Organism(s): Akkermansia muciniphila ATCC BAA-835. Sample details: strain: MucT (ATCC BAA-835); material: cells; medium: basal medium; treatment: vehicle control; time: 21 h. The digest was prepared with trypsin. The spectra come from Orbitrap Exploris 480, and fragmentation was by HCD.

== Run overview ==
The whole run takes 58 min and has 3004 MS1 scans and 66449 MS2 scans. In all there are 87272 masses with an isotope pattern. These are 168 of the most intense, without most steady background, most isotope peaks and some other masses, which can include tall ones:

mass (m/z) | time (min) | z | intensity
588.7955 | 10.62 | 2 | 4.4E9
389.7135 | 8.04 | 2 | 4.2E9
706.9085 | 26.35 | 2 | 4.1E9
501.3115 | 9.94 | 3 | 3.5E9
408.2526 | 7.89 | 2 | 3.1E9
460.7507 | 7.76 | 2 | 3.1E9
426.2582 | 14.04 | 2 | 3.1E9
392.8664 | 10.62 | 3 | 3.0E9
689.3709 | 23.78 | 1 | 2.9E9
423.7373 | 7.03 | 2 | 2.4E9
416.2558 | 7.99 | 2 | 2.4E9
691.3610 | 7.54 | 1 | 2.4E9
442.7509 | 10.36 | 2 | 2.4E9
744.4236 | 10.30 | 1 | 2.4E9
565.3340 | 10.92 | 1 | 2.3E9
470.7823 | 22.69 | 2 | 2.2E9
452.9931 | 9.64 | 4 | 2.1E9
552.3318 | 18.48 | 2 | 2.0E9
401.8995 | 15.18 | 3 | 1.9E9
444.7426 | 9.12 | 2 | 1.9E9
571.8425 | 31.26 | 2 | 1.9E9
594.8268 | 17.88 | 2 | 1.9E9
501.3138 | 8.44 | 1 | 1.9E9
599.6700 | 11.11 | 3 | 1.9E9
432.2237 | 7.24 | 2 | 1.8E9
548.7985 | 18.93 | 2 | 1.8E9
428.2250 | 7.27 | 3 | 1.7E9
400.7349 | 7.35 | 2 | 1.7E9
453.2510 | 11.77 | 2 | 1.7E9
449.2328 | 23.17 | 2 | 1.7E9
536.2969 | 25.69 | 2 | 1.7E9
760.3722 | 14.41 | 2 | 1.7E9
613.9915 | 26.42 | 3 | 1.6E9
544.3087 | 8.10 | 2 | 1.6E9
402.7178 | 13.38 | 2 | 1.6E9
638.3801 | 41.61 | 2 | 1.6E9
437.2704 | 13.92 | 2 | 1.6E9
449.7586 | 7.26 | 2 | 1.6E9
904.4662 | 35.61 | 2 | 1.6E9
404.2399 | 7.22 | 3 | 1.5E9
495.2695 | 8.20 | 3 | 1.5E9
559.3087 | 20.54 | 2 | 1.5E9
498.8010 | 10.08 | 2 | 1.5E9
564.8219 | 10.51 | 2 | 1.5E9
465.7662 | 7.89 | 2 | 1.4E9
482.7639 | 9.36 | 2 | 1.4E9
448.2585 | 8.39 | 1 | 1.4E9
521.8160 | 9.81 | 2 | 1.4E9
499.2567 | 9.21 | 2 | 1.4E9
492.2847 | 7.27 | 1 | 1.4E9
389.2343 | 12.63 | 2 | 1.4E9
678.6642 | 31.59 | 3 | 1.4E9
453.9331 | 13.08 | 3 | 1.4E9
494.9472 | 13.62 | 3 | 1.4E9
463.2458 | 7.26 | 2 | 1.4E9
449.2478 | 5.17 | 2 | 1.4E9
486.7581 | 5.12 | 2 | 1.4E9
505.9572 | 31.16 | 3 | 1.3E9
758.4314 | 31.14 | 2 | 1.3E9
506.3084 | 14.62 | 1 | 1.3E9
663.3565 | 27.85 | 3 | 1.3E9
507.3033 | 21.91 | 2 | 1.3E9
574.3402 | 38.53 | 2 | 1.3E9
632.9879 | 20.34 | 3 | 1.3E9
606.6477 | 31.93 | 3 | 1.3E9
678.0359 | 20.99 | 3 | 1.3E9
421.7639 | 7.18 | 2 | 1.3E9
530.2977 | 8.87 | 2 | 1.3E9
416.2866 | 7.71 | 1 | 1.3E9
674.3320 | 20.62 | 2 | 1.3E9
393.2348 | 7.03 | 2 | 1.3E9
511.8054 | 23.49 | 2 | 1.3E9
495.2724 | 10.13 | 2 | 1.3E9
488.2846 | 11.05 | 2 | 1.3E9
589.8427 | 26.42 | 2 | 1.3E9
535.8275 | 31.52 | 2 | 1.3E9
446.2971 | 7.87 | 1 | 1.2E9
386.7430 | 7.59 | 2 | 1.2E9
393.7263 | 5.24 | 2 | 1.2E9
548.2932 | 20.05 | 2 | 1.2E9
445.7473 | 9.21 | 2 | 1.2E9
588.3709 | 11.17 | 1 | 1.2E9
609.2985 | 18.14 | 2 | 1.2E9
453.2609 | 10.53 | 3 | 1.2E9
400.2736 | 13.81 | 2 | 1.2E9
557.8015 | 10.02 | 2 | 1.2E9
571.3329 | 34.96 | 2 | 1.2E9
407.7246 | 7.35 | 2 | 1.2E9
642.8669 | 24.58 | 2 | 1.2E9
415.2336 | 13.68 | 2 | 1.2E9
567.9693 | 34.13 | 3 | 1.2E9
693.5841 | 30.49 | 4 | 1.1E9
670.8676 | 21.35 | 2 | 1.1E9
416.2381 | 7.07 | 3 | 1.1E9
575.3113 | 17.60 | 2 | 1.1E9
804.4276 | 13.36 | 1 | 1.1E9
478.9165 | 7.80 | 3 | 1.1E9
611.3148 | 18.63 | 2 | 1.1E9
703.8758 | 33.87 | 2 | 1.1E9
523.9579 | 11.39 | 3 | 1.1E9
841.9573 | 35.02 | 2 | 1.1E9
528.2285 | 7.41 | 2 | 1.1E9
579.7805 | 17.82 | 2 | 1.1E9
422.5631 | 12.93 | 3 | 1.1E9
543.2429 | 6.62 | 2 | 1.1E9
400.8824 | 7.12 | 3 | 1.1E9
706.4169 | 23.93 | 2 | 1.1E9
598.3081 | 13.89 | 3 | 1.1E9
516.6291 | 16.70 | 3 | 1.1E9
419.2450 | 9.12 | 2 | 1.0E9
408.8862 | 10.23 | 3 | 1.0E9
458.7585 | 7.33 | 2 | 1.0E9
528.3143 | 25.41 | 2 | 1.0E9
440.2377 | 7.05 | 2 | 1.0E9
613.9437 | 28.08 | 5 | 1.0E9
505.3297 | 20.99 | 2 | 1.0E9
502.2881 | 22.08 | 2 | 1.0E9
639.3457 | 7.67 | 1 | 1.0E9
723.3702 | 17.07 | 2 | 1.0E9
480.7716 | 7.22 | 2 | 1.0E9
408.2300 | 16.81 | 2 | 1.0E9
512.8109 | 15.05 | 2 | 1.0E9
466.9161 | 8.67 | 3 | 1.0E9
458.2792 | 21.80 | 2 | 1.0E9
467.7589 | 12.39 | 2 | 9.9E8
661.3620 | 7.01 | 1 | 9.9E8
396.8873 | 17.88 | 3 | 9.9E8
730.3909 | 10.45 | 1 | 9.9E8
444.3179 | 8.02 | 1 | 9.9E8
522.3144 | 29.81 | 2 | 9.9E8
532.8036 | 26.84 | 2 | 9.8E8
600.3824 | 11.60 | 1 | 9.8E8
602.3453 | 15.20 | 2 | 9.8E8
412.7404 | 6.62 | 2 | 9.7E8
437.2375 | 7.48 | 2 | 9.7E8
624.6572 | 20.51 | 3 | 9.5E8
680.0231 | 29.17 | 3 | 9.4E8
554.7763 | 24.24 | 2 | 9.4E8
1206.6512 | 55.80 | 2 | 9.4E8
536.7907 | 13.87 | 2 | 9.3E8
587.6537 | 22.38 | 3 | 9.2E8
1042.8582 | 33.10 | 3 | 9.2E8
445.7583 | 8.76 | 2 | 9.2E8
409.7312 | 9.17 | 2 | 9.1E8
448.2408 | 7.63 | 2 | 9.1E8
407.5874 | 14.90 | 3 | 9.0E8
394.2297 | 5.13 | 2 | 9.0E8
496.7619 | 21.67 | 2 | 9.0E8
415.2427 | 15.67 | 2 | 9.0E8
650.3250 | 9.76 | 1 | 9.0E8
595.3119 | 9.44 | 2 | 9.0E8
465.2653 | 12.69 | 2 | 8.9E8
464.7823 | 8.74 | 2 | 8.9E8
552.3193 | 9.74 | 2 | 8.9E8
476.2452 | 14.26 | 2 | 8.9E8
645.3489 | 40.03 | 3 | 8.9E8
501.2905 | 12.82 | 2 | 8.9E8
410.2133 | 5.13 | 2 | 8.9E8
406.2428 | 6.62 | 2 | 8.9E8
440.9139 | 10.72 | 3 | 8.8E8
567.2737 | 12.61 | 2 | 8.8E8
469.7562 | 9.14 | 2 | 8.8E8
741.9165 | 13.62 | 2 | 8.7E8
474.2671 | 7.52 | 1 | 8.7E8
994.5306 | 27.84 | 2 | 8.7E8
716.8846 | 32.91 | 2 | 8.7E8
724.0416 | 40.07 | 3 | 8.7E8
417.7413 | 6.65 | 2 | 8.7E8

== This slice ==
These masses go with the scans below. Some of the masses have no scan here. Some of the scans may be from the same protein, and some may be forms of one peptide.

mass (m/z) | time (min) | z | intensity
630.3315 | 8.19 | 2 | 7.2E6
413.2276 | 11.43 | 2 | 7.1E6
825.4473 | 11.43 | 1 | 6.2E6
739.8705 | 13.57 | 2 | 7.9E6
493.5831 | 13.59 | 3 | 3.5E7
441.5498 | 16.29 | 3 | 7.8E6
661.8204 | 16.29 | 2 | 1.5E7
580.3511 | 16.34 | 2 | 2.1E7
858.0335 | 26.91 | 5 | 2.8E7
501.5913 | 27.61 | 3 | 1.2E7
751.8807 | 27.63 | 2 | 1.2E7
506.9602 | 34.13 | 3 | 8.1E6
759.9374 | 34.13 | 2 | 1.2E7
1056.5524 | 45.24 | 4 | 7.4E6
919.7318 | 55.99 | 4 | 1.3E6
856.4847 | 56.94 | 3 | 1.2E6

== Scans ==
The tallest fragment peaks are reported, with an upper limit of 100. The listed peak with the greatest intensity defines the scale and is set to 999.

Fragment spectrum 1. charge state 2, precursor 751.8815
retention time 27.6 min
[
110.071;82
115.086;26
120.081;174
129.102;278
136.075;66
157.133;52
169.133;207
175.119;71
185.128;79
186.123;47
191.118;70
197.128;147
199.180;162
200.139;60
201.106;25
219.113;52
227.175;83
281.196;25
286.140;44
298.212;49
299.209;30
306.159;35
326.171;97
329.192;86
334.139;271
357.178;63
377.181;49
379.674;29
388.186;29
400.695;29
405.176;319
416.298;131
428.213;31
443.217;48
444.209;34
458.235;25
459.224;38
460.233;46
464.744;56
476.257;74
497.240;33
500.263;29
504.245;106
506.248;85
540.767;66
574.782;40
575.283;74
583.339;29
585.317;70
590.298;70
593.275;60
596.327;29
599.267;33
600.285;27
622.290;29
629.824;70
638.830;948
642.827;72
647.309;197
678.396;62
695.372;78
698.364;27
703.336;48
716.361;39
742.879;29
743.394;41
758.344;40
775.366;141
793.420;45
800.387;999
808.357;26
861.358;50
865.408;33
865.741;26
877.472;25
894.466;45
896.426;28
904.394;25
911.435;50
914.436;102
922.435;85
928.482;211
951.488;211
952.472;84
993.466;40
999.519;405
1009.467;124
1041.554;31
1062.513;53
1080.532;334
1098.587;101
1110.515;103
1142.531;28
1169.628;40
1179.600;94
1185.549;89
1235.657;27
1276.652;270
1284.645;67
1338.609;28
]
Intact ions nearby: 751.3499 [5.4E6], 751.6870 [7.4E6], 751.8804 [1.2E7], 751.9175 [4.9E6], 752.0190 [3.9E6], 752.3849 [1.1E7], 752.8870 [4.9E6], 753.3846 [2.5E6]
Suggested sequence: AFDAVAKPGWMPGR (near certain, 99%)
Protein: Small ribosomal subunit biogenesis GTPase RsgA (rsgA, B2UNU0)
What each peak is:
m/z 800.387: y7
m/z 999.519: y9
m/z 405.176: b4
m/z 334.139: b3
m/z 928.482: y8
m/z 120.081: F immonium
m/z 504.245: b5
m/z 1098.587: y10
m/z 329.192: y3
m/z 575.283: b6
m/z 642.827: y12^2
m/z 175.119: y1
m/z 191.118: a2
m/z 585.317: y11^2
m/z 1284.645: y12
m/z 357.178: internal DAVA
m/z 464.744: y8^2
m/z 219.113: b2
m/z 377.181: a4
m/z 703.336: y6
m/z 460.233: y4
m/z 286.140: internal DAV
m/z 1169.628: y11
m/z 716.361: y13^2
m/z 500.263: y9^2
m/z 742.879: precursor-H2O^2
m/z 400.695: y7^2
Probable co-eluting peptide: GKLFHDSEPMTSFQGFHMR [z=3] - b2 186.123, b3 299.209, y2 306.159, y3 443.217, y5 647.309, b6 698.364, y6 775.366, b8 914.436, y7 922.435, y8 1009.467, y9 1110.515, b10 1142.531, y11 1338.609

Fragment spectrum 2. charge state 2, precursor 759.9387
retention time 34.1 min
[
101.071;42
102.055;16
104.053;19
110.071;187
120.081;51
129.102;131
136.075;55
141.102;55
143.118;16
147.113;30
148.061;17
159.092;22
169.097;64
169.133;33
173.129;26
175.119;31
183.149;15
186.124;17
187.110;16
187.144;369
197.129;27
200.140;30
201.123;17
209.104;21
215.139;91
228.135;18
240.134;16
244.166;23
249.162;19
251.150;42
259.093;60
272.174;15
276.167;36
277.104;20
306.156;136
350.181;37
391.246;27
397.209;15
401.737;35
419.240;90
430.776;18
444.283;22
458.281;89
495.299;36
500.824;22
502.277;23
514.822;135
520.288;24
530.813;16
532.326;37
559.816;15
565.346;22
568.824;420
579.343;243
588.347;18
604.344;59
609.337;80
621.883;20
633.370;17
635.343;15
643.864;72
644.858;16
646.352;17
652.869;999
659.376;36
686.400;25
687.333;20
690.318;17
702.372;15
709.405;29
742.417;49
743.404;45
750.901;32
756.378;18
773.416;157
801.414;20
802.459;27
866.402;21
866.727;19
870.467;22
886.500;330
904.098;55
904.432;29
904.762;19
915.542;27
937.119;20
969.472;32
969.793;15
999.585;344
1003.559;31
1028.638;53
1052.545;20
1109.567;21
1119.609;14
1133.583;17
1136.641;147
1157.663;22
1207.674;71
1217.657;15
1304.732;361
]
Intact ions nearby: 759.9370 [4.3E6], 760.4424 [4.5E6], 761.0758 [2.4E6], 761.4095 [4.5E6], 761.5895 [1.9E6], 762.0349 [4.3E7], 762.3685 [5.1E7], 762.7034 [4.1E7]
Suggested sequence: TIPAHLINRLLEE (near certain, 99%)
Protein: biotin--[biotin carboxyl-carrier protein] ligase (Amuc_0205, B2UMA0)
What each peak is:
m/z 652.869: y11^2
m/z 568.824: y9^2
m/z 187.144: a2
m/z 1304.732: y11
m/z 999.585: y8
m/z 886.500: y7
m/z 110.071: H immonium
m/z 773.416: y6
m/z 1136.641: y9
m/z 306.156: internal PAH
m/z 215.139: b2
m/z 419.240: internal IPAH
m/z 643.864: y11-H2O^2
m/z 1207.674: y10
m/z 169.097: internal PA
m/z 259.093: y2-H2O
m/z 604.344: y10^2
m/z 141.102: internal PA-CO
m/z 251.150: internal HL
m/z 532.326: internal PAHLI
m/z 659.376: y5
m/z 200.140: internal IN-CO
m/z 709.405: y12^2
m/z 197.129: b2-H2O
m/z 520.288: b5
m/z 502.277: b5-H2O
m/z 565.346: b10^2
m/z 209.104: internal AH
m/z 277.104: y2
m/z 621.883: b11^2
m/z 228.135: internal IN
m/z 633.370: b6
m/z 148.061: y1
m/z 102.055: E immonium
m/z 559.816: y9-H2O^2
m/z 1119.609: y9-NH3

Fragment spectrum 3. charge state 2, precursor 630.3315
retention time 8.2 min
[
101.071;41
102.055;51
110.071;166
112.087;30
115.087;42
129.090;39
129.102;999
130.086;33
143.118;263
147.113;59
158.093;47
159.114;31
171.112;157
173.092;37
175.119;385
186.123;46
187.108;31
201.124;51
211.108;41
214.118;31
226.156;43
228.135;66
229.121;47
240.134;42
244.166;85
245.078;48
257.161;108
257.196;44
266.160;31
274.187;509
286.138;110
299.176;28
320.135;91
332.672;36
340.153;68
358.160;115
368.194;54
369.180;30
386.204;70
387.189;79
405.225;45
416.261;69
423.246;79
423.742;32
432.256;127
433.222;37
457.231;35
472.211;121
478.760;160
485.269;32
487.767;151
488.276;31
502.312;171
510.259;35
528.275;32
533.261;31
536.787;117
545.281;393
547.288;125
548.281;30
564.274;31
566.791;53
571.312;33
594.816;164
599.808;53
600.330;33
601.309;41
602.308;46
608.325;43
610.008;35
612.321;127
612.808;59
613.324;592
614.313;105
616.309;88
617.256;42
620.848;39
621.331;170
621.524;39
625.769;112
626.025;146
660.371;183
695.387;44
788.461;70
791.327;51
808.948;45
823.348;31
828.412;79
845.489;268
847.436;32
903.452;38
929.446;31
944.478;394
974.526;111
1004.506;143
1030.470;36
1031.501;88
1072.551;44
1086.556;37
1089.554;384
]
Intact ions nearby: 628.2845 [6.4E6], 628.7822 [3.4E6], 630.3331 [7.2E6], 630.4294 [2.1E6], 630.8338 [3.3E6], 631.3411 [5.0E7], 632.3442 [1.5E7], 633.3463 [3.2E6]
Suggested sequence: AVDEGKLDKER (near certain, 99%)
Protein: Small ribosomal subunit biogenesis GTPase RsgA (rsgA, B2UNU0)
What each peak is:
m/z 545.281: y9^2
m/z 175.119: y1
m/z 1089.554: y9
m/z 845.489: y7
m/z 143.118: a2
m/z 660.371: y5
m/z 621.331: precursor-H2O^2
m/z 594.816: y10^2
m/z 478.760: b9^2
m/z 171.112: b2
m/z 487.767: y8^2
m/z 432.256: y3
m/z 547.288: y4
m/z 974.526: y8
m/z 286.138: b3
m/z 828.412: b8
m/z 423.246: y7^2
m/z 788.461: y6
m/z 102.055: E immonium
m/z 158.093: y1-NH3
m/z 112.087: R-NH3 immonium

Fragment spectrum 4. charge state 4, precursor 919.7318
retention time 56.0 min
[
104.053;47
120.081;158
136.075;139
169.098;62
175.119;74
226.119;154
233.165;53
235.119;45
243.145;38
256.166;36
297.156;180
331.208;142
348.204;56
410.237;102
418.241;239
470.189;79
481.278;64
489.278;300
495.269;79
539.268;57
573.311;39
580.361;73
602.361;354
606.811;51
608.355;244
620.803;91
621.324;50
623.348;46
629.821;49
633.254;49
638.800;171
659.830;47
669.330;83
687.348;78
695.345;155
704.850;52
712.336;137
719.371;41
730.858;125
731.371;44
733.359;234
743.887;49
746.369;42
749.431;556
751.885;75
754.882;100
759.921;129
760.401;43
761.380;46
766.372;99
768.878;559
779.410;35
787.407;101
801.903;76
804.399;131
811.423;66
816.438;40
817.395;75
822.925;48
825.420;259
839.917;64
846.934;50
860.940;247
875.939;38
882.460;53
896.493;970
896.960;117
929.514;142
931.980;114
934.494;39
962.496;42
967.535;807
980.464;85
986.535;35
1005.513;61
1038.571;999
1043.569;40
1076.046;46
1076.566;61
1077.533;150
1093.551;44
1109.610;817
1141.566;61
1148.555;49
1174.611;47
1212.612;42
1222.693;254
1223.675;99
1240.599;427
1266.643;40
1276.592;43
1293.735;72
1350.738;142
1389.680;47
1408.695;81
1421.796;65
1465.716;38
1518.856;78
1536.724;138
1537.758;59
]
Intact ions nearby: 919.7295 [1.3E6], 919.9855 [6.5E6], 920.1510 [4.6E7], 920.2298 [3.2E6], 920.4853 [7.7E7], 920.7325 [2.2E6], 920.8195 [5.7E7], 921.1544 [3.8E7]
Suggested sequence: no peptide assigned
Some peaks fit a peptide that may have been co-isolated: FLPHIPQEDYPAGALAAAFFIASGVR [z=3] - y1 175.119, y3 331.208, y4 418.241, y5 489.278, b4 495.269, y6 602.361, b5 608.355, y7 749.431, y8 896.493, y9 967.535, y10 1038.571, b9 1077.533, y11 1109.610, y12 1222.693, b10 1240.599, y13 1293.735, b12 1408.695, y15 1421.796, b13 1465.716

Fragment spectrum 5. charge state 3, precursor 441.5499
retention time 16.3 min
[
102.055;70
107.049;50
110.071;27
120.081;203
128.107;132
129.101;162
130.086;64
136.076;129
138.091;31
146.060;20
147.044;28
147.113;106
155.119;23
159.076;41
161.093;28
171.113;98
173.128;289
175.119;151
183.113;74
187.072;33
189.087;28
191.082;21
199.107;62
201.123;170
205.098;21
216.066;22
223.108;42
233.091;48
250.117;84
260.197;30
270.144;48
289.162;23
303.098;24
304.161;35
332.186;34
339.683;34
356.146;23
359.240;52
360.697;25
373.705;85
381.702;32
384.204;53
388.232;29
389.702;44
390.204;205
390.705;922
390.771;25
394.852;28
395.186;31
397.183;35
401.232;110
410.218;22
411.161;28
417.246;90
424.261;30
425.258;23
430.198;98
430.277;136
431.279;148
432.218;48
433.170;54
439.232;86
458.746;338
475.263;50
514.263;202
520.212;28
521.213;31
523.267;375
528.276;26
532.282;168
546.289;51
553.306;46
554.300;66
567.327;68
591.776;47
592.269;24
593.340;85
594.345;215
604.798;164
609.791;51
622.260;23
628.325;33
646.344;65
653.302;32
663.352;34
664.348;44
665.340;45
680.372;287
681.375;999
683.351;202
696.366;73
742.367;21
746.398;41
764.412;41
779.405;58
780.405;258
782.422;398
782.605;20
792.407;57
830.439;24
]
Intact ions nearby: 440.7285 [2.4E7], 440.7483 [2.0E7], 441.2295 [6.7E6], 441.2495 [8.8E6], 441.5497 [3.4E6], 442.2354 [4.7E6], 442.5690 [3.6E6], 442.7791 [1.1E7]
Suggested sequence: NYEDRVELER (near certain, 99%)
Protein: Small ribosomal subunit biogenesis GTPase RsgA (rsgA, B2UNU0)
What each peak is:
m/z 523.267: y8^2
m/z 458.746: y7^2
m/z 514.263: y8-H2O^2
m/z 604.798: y9^2
m/z 175.119: y1
m/z 136.076: Y immonium
m/z 401.232: y6^2
m/z 417.246: y3
m/z 250.117: a2
m/z 102.055: E immonium
m/z 546.289: y4
m/z 304.161: y2
m/z 628.325: y5-NH3
m/z 528.276: y4-H2O
Probable co-eluting peptide: VTSYAALR [z=2] - b2 201.123, y3 359.240, y4 430.277, y5 593.340, y6 680.372

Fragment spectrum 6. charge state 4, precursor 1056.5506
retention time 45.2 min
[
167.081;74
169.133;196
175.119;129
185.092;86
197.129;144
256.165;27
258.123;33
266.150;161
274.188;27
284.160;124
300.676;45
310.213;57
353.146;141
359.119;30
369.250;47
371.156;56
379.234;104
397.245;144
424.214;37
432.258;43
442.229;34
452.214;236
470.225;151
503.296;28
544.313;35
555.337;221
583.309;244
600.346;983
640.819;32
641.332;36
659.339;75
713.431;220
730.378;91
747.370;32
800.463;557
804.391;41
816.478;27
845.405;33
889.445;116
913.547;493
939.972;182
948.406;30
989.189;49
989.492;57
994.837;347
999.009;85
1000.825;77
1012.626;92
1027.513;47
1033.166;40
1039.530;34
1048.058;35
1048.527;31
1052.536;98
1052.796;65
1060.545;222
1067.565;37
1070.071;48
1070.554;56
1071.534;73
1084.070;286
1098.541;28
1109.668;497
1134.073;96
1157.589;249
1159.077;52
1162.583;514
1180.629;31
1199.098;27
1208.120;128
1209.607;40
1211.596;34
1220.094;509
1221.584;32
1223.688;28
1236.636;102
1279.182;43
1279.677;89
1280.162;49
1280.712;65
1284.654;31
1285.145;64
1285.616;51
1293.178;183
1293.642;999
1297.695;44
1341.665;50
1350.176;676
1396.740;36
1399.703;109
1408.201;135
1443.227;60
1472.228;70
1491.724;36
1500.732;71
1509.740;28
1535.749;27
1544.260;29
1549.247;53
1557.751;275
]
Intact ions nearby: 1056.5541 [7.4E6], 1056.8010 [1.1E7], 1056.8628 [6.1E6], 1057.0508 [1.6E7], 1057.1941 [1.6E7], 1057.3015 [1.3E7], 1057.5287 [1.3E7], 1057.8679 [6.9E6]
Suggested sequence: AWAGERPVSILTDDETVRGIFTGIDDQGNPVLSLPAGTVR (near certain, 99%)
Protein: biotin--[biotin carboxyl-carrier protein] ligase (Amuc_0205, B2UMA0)
What each peak is:
m/z 600.346: y6
m/z 800.463: y8
m/z 1109.668: y11
m/z 913.547: y9
m/z 1084.070: b20^2
m/z 1557.751: b29^2
m/z 1157.589: b21^2
m/z 583.309: y6-NH3
m/z 555.337: y11^2
m/z 713.431: y7
m/z 169.133: internal PV-CO
m/z 1293.178: b24^2
m/z 266.150: internal PVS-H2O
m/z 397.245: internal PVSI
m/z 197.129: internal PV
m/z 1408.201: b26^2
m/z 175.119: y1
m/z 1208.120: b22^2
m/z 284.160: internal PVS
m/z 1399.703: b26-NH3^2
m/z 1236.636: b23^2
m/z 1012.626: y10
m/z 999.009: b18^2
m/z 1000.825: b28^3
m/z 1500.732: b28^2
m/z 1472.228: b27^2
m/z 1280.712: y13
m/z 1285.145: b24-NH3^2+i
m/z 310.213: internal PVL
m/z 1549.247: b29-NH3^2
m/z 1341.665: b25-H2O^2
m/z 1027.513: b19^2
m/z 300.676: y6^2
m/z 432.258: y4
m/z 1067.565: b10
m/z 1491.724: b28-H2O^2
m/z 1396.740: b13
m/z 258.123: b2
m/z 747.370: b14-H2O^2
m/z 1180.629: b11
m/z 1284.654: b24-NH3^2
m/z 359.119: internal DDQ
m/z 503.296: y5
m/z 1199.098: b22-H2O^2
m/z 274.188: y2
Probable co-eluting peptide: ADPSVLFDGFQLTGLNNVSYREVEQVDR [z=3] - b4 371.156, b5 470.225, b7 730.378, b8 845.405

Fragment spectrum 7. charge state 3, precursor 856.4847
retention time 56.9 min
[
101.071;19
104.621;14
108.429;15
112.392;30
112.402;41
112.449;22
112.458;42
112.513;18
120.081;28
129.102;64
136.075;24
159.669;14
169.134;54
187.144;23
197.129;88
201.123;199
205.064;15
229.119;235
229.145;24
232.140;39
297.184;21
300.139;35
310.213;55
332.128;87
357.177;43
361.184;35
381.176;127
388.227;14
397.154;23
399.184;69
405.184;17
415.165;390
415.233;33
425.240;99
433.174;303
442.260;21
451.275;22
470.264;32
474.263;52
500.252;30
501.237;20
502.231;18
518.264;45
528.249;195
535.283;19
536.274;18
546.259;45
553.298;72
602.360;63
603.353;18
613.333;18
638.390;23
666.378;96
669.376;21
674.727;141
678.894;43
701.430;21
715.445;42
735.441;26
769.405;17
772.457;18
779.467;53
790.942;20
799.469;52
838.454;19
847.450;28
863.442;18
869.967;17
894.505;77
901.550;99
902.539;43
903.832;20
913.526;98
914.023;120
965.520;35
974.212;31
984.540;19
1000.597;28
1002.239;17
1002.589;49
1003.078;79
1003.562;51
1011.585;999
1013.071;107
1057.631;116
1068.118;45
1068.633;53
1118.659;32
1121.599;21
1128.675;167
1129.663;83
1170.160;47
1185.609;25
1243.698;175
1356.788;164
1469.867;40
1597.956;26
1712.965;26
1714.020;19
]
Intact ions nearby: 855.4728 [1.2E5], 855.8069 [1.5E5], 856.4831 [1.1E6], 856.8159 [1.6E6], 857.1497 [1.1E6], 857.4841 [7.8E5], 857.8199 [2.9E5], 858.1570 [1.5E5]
Suggested sequence: DLCTIPVLDQLLDAGVSVLKLEGR (very likely, 90%)
Protein: Peptidase U32 (Amuc_1288, B2URM8)
What each peak is:
m/z 1011.585: y19^2
m/z 415.165: b4-H2O
m/z 433.174: b4
m/z 229.119: b2
m/z 201.123: a2
m/z 528.249: b5-H2O
m/z 1243.698: y12
m/z 1128.675: y11
m/z 1356.788: y13
m/z 914.023: y17^2+i
m/z 1057.631: y10
m/z 425.240: internal PVLD
m/z 901.550: y8
m/z 913.526: y17^2
m/z 666.378: internal PVLDQL
m/z 197.129: internal PV
m/z 332.128: b3
m/z 1003.078: y19-NH3^2
m/z 553.298: internal PVLDQ
m/z 602.360: y5
m/z 310.213: internal IPV
m/z 169.134: internal PV-CO
m/z 799.469: y15^2
m/z 474.263: y4
m/z 1002.589: y19-H2O^2
m/z 1170.160: y22^2
m/z 546.259: b5
m/z 1068.118: y20^2
m/z 518.264: a5
m/z 357.177: internal LDQ
m/z 678.894: y13^2
m/z 715.445: y6
m/z 1469.867: y14
m/z 232.140: y2
m/z 361.184: y3
m/z 470.264: internal LDQL
m/z 1118.659: y21^2
m/z 1000.597: y9
m/z 1597.956: y15
m/z 1712.965: y16
m/z 735.441: y14^2
m/z 451.275: y8^2
m/z 790.942: y15-NH3^2
m/z 101.071: Q immonium
m/z 405.184: a4
m/z 205.064: internal CT

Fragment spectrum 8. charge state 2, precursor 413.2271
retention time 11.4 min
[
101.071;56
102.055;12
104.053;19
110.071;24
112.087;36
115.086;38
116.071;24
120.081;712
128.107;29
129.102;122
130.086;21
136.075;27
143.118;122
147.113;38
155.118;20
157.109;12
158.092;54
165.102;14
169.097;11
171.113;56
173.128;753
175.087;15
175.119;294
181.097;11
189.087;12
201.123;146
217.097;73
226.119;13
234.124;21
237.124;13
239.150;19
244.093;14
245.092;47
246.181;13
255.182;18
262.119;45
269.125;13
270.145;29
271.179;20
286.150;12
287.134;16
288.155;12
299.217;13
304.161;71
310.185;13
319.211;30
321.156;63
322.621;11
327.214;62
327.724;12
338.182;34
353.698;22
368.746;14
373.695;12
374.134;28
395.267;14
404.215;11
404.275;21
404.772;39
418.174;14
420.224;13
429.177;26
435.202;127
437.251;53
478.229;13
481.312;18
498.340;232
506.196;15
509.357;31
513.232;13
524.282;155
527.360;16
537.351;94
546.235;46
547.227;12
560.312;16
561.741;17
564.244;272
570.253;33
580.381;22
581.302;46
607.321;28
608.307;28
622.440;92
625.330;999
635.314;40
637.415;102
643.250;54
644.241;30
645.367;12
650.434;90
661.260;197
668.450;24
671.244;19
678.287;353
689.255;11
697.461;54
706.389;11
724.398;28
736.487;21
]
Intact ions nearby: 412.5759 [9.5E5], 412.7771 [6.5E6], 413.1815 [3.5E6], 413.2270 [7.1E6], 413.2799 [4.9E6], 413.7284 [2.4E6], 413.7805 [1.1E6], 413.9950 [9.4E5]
Suggested sequence: TVTSVYR (near certain, 99%)
Protein: Peptidase U32 (Amuc_1288, B2URM8)
What each peak is:
m/z 625.330: y5
m/z 173.128: a2
m/z 175.119: y1
m/z 524.282: y4
m/z 201.123: b2
m/z 304.161: y5-H2O^2
m/z 321.156: y2-NH3
m/z 158.092: y1-NH3
m/z 437.251: y3
m/z 112.087: R-NH3 immonium
m/z 338.182: y2
m/z 270.145: internal VTS-H2O
m/z 608.307: y5-NH3
m/z 607.321: y5-H2O
m/z 724.398: y6
m/z 136.075: Y immonium
m/z 353.698: y6-H2O^2
m/z 420.224: y3-NH3
m/z 288.155: internal VTS
m/z 157.109: y1-H2O
m/z 706.389: y6-H2O
Probable co-eluting peptide: RLGPILR [z=2] - b3 327.214, y4 498.340, b5 537.351, b6 650.434

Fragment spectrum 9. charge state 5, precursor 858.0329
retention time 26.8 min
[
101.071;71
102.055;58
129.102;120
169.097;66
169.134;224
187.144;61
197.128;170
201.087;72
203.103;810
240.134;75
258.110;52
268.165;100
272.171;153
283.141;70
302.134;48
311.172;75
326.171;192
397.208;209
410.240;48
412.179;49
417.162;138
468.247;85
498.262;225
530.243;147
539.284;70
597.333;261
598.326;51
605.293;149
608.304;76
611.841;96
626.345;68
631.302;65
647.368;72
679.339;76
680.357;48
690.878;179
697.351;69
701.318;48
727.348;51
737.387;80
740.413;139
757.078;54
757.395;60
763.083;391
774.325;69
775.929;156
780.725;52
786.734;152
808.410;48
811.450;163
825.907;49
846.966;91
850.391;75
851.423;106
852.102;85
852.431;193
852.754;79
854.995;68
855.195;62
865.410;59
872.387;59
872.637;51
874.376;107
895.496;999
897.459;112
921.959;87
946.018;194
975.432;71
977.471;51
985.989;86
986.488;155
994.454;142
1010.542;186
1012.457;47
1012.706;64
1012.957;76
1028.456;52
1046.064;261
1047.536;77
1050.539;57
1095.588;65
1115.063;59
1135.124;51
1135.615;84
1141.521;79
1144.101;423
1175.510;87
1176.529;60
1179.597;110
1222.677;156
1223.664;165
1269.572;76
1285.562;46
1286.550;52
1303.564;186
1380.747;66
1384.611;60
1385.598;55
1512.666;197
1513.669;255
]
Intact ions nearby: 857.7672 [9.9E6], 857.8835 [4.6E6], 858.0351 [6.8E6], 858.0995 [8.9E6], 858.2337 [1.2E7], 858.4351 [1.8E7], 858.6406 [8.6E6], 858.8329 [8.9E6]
Suggested sequence: no confident match
Some peaks fit a peptide that may have been co-isolated: KAFEEPYEFQDQPS [z=2] - y2 203.103, b5 605.293, b7 865.410, b8 994.454, b9 1141.521, b10 1269.572, b11 1384.611, b12 1512.666

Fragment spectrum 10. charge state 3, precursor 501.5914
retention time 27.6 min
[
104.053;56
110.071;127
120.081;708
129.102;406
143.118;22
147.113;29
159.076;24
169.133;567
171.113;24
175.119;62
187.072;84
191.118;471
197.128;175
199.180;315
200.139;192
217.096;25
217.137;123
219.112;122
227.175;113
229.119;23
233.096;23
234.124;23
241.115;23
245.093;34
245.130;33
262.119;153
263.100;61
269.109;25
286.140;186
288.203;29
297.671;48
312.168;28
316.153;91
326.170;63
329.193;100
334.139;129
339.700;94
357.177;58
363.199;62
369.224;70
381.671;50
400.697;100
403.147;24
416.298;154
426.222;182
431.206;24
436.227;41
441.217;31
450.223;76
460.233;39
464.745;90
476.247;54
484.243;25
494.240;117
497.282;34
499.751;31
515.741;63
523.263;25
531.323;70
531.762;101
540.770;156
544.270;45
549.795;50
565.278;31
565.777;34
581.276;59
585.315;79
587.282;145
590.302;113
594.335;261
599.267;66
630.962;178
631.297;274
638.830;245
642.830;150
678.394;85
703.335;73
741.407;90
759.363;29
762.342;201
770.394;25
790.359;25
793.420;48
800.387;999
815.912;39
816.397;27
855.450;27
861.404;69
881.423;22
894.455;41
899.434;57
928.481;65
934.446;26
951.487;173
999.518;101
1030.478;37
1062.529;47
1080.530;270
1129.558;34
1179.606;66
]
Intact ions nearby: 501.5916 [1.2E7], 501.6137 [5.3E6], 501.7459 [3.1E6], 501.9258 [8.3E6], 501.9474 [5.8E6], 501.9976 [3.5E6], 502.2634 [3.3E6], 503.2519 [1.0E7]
The same neutral mass as scan 1, in a different charge state and at about the same time. The peaks in common include that scan's y6, y7, y7^2, y8, y8^2, y9, y11^2 and y12^2.
Suggested sequence: AFDAVAKPGWMPGR (near certain, 99%)
Protein: Small ribosomal subunit biogenesis GTPase RsgA (rsgA, B2UNU0)
What each peak is:
m/z 800.387: y7
m/z 120.081: F immonium
m/z 191.118: a2
m/z 286.140: internal DAV
m/z 642.830: y12^2
m/z 334.139: b3
m/z 219.112: b2
m/z 999.518: y9
m/z 400.697: y7^2
m/z 329.193: y3
m/z 464.745: y8^2
m/z 585.315: y11^2
m/z 703.335: y6
m/z 928.481: y8
m/z 175.119: y1
m/z 357.177: internal DAVA
m/z 104.053: M immonium
m/z 549.795: y10^2
m/z 460.233: y4
m/z 312.168: y3-NH3
Probable co-eluting peptide: ILPVEGTDFDLRK [z=3] - y1 147.113, b2 227.175, y3 416.298, y4 531.323, y5 678.394, y6 793.420, y8 951.487, y9 1080.530, y10 1179.606

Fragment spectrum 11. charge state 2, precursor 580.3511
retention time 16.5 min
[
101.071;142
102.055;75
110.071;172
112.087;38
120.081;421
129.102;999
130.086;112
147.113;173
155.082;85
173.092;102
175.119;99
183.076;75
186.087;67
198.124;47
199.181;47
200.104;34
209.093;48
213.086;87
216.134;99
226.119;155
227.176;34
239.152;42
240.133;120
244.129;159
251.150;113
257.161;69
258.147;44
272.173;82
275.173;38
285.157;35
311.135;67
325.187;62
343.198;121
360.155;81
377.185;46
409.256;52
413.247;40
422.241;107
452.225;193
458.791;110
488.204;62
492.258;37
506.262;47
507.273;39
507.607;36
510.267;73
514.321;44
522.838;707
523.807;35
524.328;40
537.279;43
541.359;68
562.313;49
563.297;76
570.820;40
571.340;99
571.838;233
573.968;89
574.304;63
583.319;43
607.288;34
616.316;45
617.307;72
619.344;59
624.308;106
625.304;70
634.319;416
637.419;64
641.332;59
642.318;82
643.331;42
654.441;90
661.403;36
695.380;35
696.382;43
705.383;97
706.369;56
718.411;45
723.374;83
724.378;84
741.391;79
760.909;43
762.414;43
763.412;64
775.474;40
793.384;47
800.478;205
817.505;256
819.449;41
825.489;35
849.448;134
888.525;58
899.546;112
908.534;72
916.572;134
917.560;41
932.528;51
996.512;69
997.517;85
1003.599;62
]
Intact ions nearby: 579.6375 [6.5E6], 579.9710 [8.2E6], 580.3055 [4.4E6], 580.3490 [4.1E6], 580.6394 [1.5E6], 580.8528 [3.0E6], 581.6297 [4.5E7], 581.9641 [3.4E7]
Suggested sequence: DKVYLLRPR (near certain, 99%)
Protein: Peptidase U32 (Amuc_1288, B2URM8)
What each peak is:
m/z 522.838: y8^2
m/z 817.505: y6
m/z 571.838: precursor-NH3^2
m/z 800.478: y6-NH3
m/z 244.129: b2
m/z 226.119: b2-H2O
m/z 916.572: y7
m/z 343.198: b3
m/z 899.546: y7-NH3
m/z 458.791: y7^2
m/z 216.134: a2
m/z 175.119: y1
m/z 571.340: precursor-H2O^2
m/z 654.441: y5
m/z 272.173: y2
m/z 541.359: y4
m/z 637.419: y5-NH3
m/z 325.187: b3-H2O
m/z 619.344: b5
m/z 888.525: b7
m/z 409.256: y6^2
m/z 506.262: b4
m/z 514.321: y8-NH3^2
m/z 524.328: y4-NH3
m/z 112.087: R-NH3 immonium

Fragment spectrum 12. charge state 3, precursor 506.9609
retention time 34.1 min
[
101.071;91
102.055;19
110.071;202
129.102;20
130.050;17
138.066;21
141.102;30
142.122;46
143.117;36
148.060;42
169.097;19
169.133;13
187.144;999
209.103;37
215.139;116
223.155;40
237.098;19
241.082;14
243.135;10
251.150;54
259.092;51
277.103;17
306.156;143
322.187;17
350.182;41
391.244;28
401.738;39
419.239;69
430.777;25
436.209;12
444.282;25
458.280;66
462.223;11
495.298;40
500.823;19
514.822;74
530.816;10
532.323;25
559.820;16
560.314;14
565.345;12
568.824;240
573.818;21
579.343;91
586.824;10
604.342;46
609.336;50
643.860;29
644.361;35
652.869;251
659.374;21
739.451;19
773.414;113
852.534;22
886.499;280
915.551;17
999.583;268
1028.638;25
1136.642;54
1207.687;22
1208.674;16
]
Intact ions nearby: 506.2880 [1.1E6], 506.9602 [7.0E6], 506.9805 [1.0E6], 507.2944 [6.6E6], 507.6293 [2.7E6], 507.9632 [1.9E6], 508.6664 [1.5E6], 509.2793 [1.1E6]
The same neutral mass as scan 2, in a different charge state and at about the same time. Shared peaks include scan 2's y6, y7, y8, y9, y9^2, y10, y10^2 and y11^2.
Suggested sequence: TIPAHLINRLLEE (near certain, 99%)
Protein: biotin--[biotin carboxyl-carrier protein] ligase (Amuc_0205, B2UMA0)
What each peak is:
m/z 187.144: a2
m/z 886.499: y7
m/z 999.583: y8
m/z 652.869: y11^2
m/z 568.824: y9^2
m/z 110.071: H immonium
m/z 306.156: internal PAH
m/z 215.139: b2
m/z 773.414: y6
m/z 419.239: internal IPAH
m/z 1136.642: y9
m/z 251.150: internal HL
m/z 259.092: y2-H2O
m/z 604.342: y10^2
m/z 148.060: y1
m/z 223.155: internal HL-CO
m/z 209.103: internal AH
m/z 644.361: y11-NH3^2
m/z 141.102: internal PA-CO
m/z 643.860: y11-H2O^2
m/z 532.323: internal PAHLI
m/z 1207.687: y10
m/z 659.374: y5
m/z 102.055: E immonium
m/z 169.097: internal PA
m/z 277.103: y2
m/z 130.050: y1-H2O
m/z 322.187: internal AHL
m/z 559.820: y9-H2O^2
m/z 560.314: y9-NH3^2
m/z 565.345: b10^2
m/z 243.135: internal LE

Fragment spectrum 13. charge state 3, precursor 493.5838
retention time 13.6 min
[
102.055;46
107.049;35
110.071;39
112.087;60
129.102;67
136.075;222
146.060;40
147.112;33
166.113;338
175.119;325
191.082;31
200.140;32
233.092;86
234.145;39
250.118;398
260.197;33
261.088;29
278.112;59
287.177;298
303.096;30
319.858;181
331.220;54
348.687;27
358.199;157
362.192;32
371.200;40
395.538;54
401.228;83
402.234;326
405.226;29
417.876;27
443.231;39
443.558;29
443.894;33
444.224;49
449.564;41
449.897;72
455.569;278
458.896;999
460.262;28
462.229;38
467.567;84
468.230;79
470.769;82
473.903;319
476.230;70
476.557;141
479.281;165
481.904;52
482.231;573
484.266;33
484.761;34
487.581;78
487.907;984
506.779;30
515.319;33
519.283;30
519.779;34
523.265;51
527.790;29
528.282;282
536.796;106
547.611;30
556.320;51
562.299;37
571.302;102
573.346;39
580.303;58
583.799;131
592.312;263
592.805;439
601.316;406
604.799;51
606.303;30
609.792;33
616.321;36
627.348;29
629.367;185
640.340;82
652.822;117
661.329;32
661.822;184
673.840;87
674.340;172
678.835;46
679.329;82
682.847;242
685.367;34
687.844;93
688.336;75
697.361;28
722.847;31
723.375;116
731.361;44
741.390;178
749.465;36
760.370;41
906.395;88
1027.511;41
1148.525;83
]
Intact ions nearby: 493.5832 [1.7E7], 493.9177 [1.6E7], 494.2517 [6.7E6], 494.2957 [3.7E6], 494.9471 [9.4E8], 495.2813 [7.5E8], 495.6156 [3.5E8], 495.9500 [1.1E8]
Compared with scan 5, the neutral mass is about 156.10 Da heavier. The peaks in common include that scan's y1. Shifted by that mass, divided by the ion's charge: that scan's y2 to 460.262 (y3 here), y3 to 573.346 (y4 here), y6^2 to 479.281 (y7^2 here), y7^2 to 536.796 (y8^2 here), y8^2 to 601.316 (y9^2 here).
Suggested sequence: NYEDRVELERR (near certain, 99%)
Protein: Small ribosomal subunit biogenesis GTPase RsgA (rsgA, B2UNU0)
What each peak is:
m/z 487.907: precursor-NH3^3
m/z 592.805: y9-NH3^2
m/z 601.316: y9^2
m/z 250.118: a2
m/z 166.113: y2^2
m/z 175.119: y1
m/z 287.177: y4^2
m/z 528.282: y8-NH3^2
m/z 455.569: y10^3
m/z 592.312: y9-H2O^2
m/z 682.847: y10^2
m/z 136.075: Y immonium
m/z 674.340: y10-NH3^2
m/z 479.281: y7^2
m/z 358.199: y8^3
m/z 536.796: y8^2
m/z 906.395: b7
m/z 673.840: y10-H2O^2
m/z 401.228: y6^2
m/z 1148.525: b9
m/z 470.769: y7-NH3^2
m/z 487.581: precursor-H2O^3
m/z 112.087: R-NH3 immonium
m/z 278.112: b2
m/z 331.220: y2
m/z 556.320: y4-NH3
m/z 102.055: E immonium
m/z 443.231: y3-NH3
m/z 573.346: y4
m/z 685.367: y5-NH3
m/z 527.790: y8-H2O^2
m/z 261.088: b2-NH3
m/z 460.262: y3

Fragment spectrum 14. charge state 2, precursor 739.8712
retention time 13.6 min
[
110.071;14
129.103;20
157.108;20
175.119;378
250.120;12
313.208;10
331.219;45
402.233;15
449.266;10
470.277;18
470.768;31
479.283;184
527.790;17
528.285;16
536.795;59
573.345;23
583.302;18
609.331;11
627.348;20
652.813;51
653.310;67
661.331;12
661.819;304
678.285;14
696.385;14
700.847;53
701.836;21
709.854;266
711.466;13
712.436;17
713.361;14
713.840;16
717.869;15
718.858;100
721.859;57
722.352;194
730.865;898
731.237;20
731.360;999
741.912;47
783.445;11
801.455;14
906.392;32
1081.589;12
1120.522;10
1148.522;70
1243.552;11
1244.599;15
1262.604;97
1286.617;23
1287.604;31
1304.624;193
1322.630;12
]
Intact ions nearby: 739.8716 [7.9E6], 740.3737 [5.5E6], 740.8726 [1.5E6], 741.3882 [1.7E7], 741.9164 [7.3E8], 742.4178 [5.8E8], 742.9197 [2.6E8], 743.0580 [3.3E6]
Same neutral mass as scan 13, in a different charge state and at about the same time. The peaks in common include that scan's b7, b9, y1, y2, y4, y7^2 and y8^2.
Suggested sequence: NYEDRVELERR (near certain, 99%)
Protein: Small ribosomal subunit biogenesis GTPase RsgA (rsgA, B2UNU0)
What each peak is:
m/z 731.360: precursor-NH3^2
m/z 730.865: precursor-H2O^2
m/z 175.119: y1
m/z 1304.624: b10
m/z 479.283: y7^2
m/z 1148.522: b9
m/z 653.310: b10^2+i
m/z 536.795: y8^2
m/z 652.813: b10^2
m/z 331.219: y2
m/z 906.392: b7
m/z 1287.604: b10-NH3
m/z 470.768: y7-NH3^2
m/z 573.345: y4
m/z 1286.617: b10-H2O
m/z 157.108: y1-H2O
m/z 470.277: y7-H2O^2
m/z 527.790: y8-H2O^2
m/z 528.285: y8-NH3^2
m/z 801.455: y6
m/z 678.285: b5
m/z 250.120: a2
m/z 783.445: y6-H2O
m/z 313.208: y2-H2O
m/z 1120.522: a9

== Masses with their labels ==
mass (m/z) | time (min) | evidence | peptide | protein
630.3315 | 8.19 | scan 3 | AVDEGKLDKER | rsgA
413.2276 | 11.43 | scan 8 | TVTSVYR | Peptidase U32 (B2URM8)
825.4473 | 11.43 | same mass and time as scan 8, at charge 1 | TVTSVYR | Peptidase U32 (B2URM8)
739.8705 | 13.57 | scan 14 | NYEDRVELERR | rsgA
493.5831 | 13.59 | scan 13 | NYEDRVELERR | rsgA
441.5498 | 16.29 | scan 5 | NYEDRVELER | rsgA
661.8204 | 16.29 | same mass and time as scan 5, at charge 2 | NYEDRVELER | rsgA
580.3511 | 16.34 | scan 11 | DKVYLLRPR | Peptidase U32 (B2URM8)
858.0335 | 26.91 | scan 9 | unknown | -
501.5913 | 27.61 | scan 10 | AFDAVAKPGWMPGR | rsgA
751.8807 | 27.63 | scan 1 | AFDAVAKPGWMPGR | rsgA
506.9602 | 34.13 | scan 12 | TIPAHLINRLLEE | biotin--[biotin carboxyl-carrier protein] ligase (B2UMA0)
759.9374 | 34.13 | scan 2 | TIPAHLINRLLEE | biotin--[biotin carboxyl-carrier protein] ligase (B2UMA0)
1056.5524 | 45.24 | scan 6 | AWAGERPVSILTDDETVRGIFTGIDDQGNPVLSLPAGTVR | biotin--[biotin carboxyl-carrier protein] ligase (B2UMA0)
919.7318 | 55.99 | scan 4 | unknown | -
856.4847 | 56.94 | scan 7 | DLCTIPVLDQLLDAGVSVLKLEGR | Peptidase U32 (B2URM8)

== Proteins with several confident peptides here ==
- Scans 1, 3, 5, 10, 13 and 14: 4 peptides of Small ribosomal subunit biogenesis GTPase RsgA (rsgA, B2UNU0). These scans cover residues 17-30, 305-315 and 354-364 of its 373 residues.
- Scans 2, 6 and 12: 2 peptides of biotin--[biotin carboxyl-carrier protein] ligase (Amuc_0205, B2UMA0). These scans cover residues 207-259 of its 259 residues.
- Scans 7, 8 and 11: 3 peptides of Peptidase U32 (Amuc_1288, B2URM8). These scans cover residues 235-258, 267-273 and 410-418 of its 423 residues.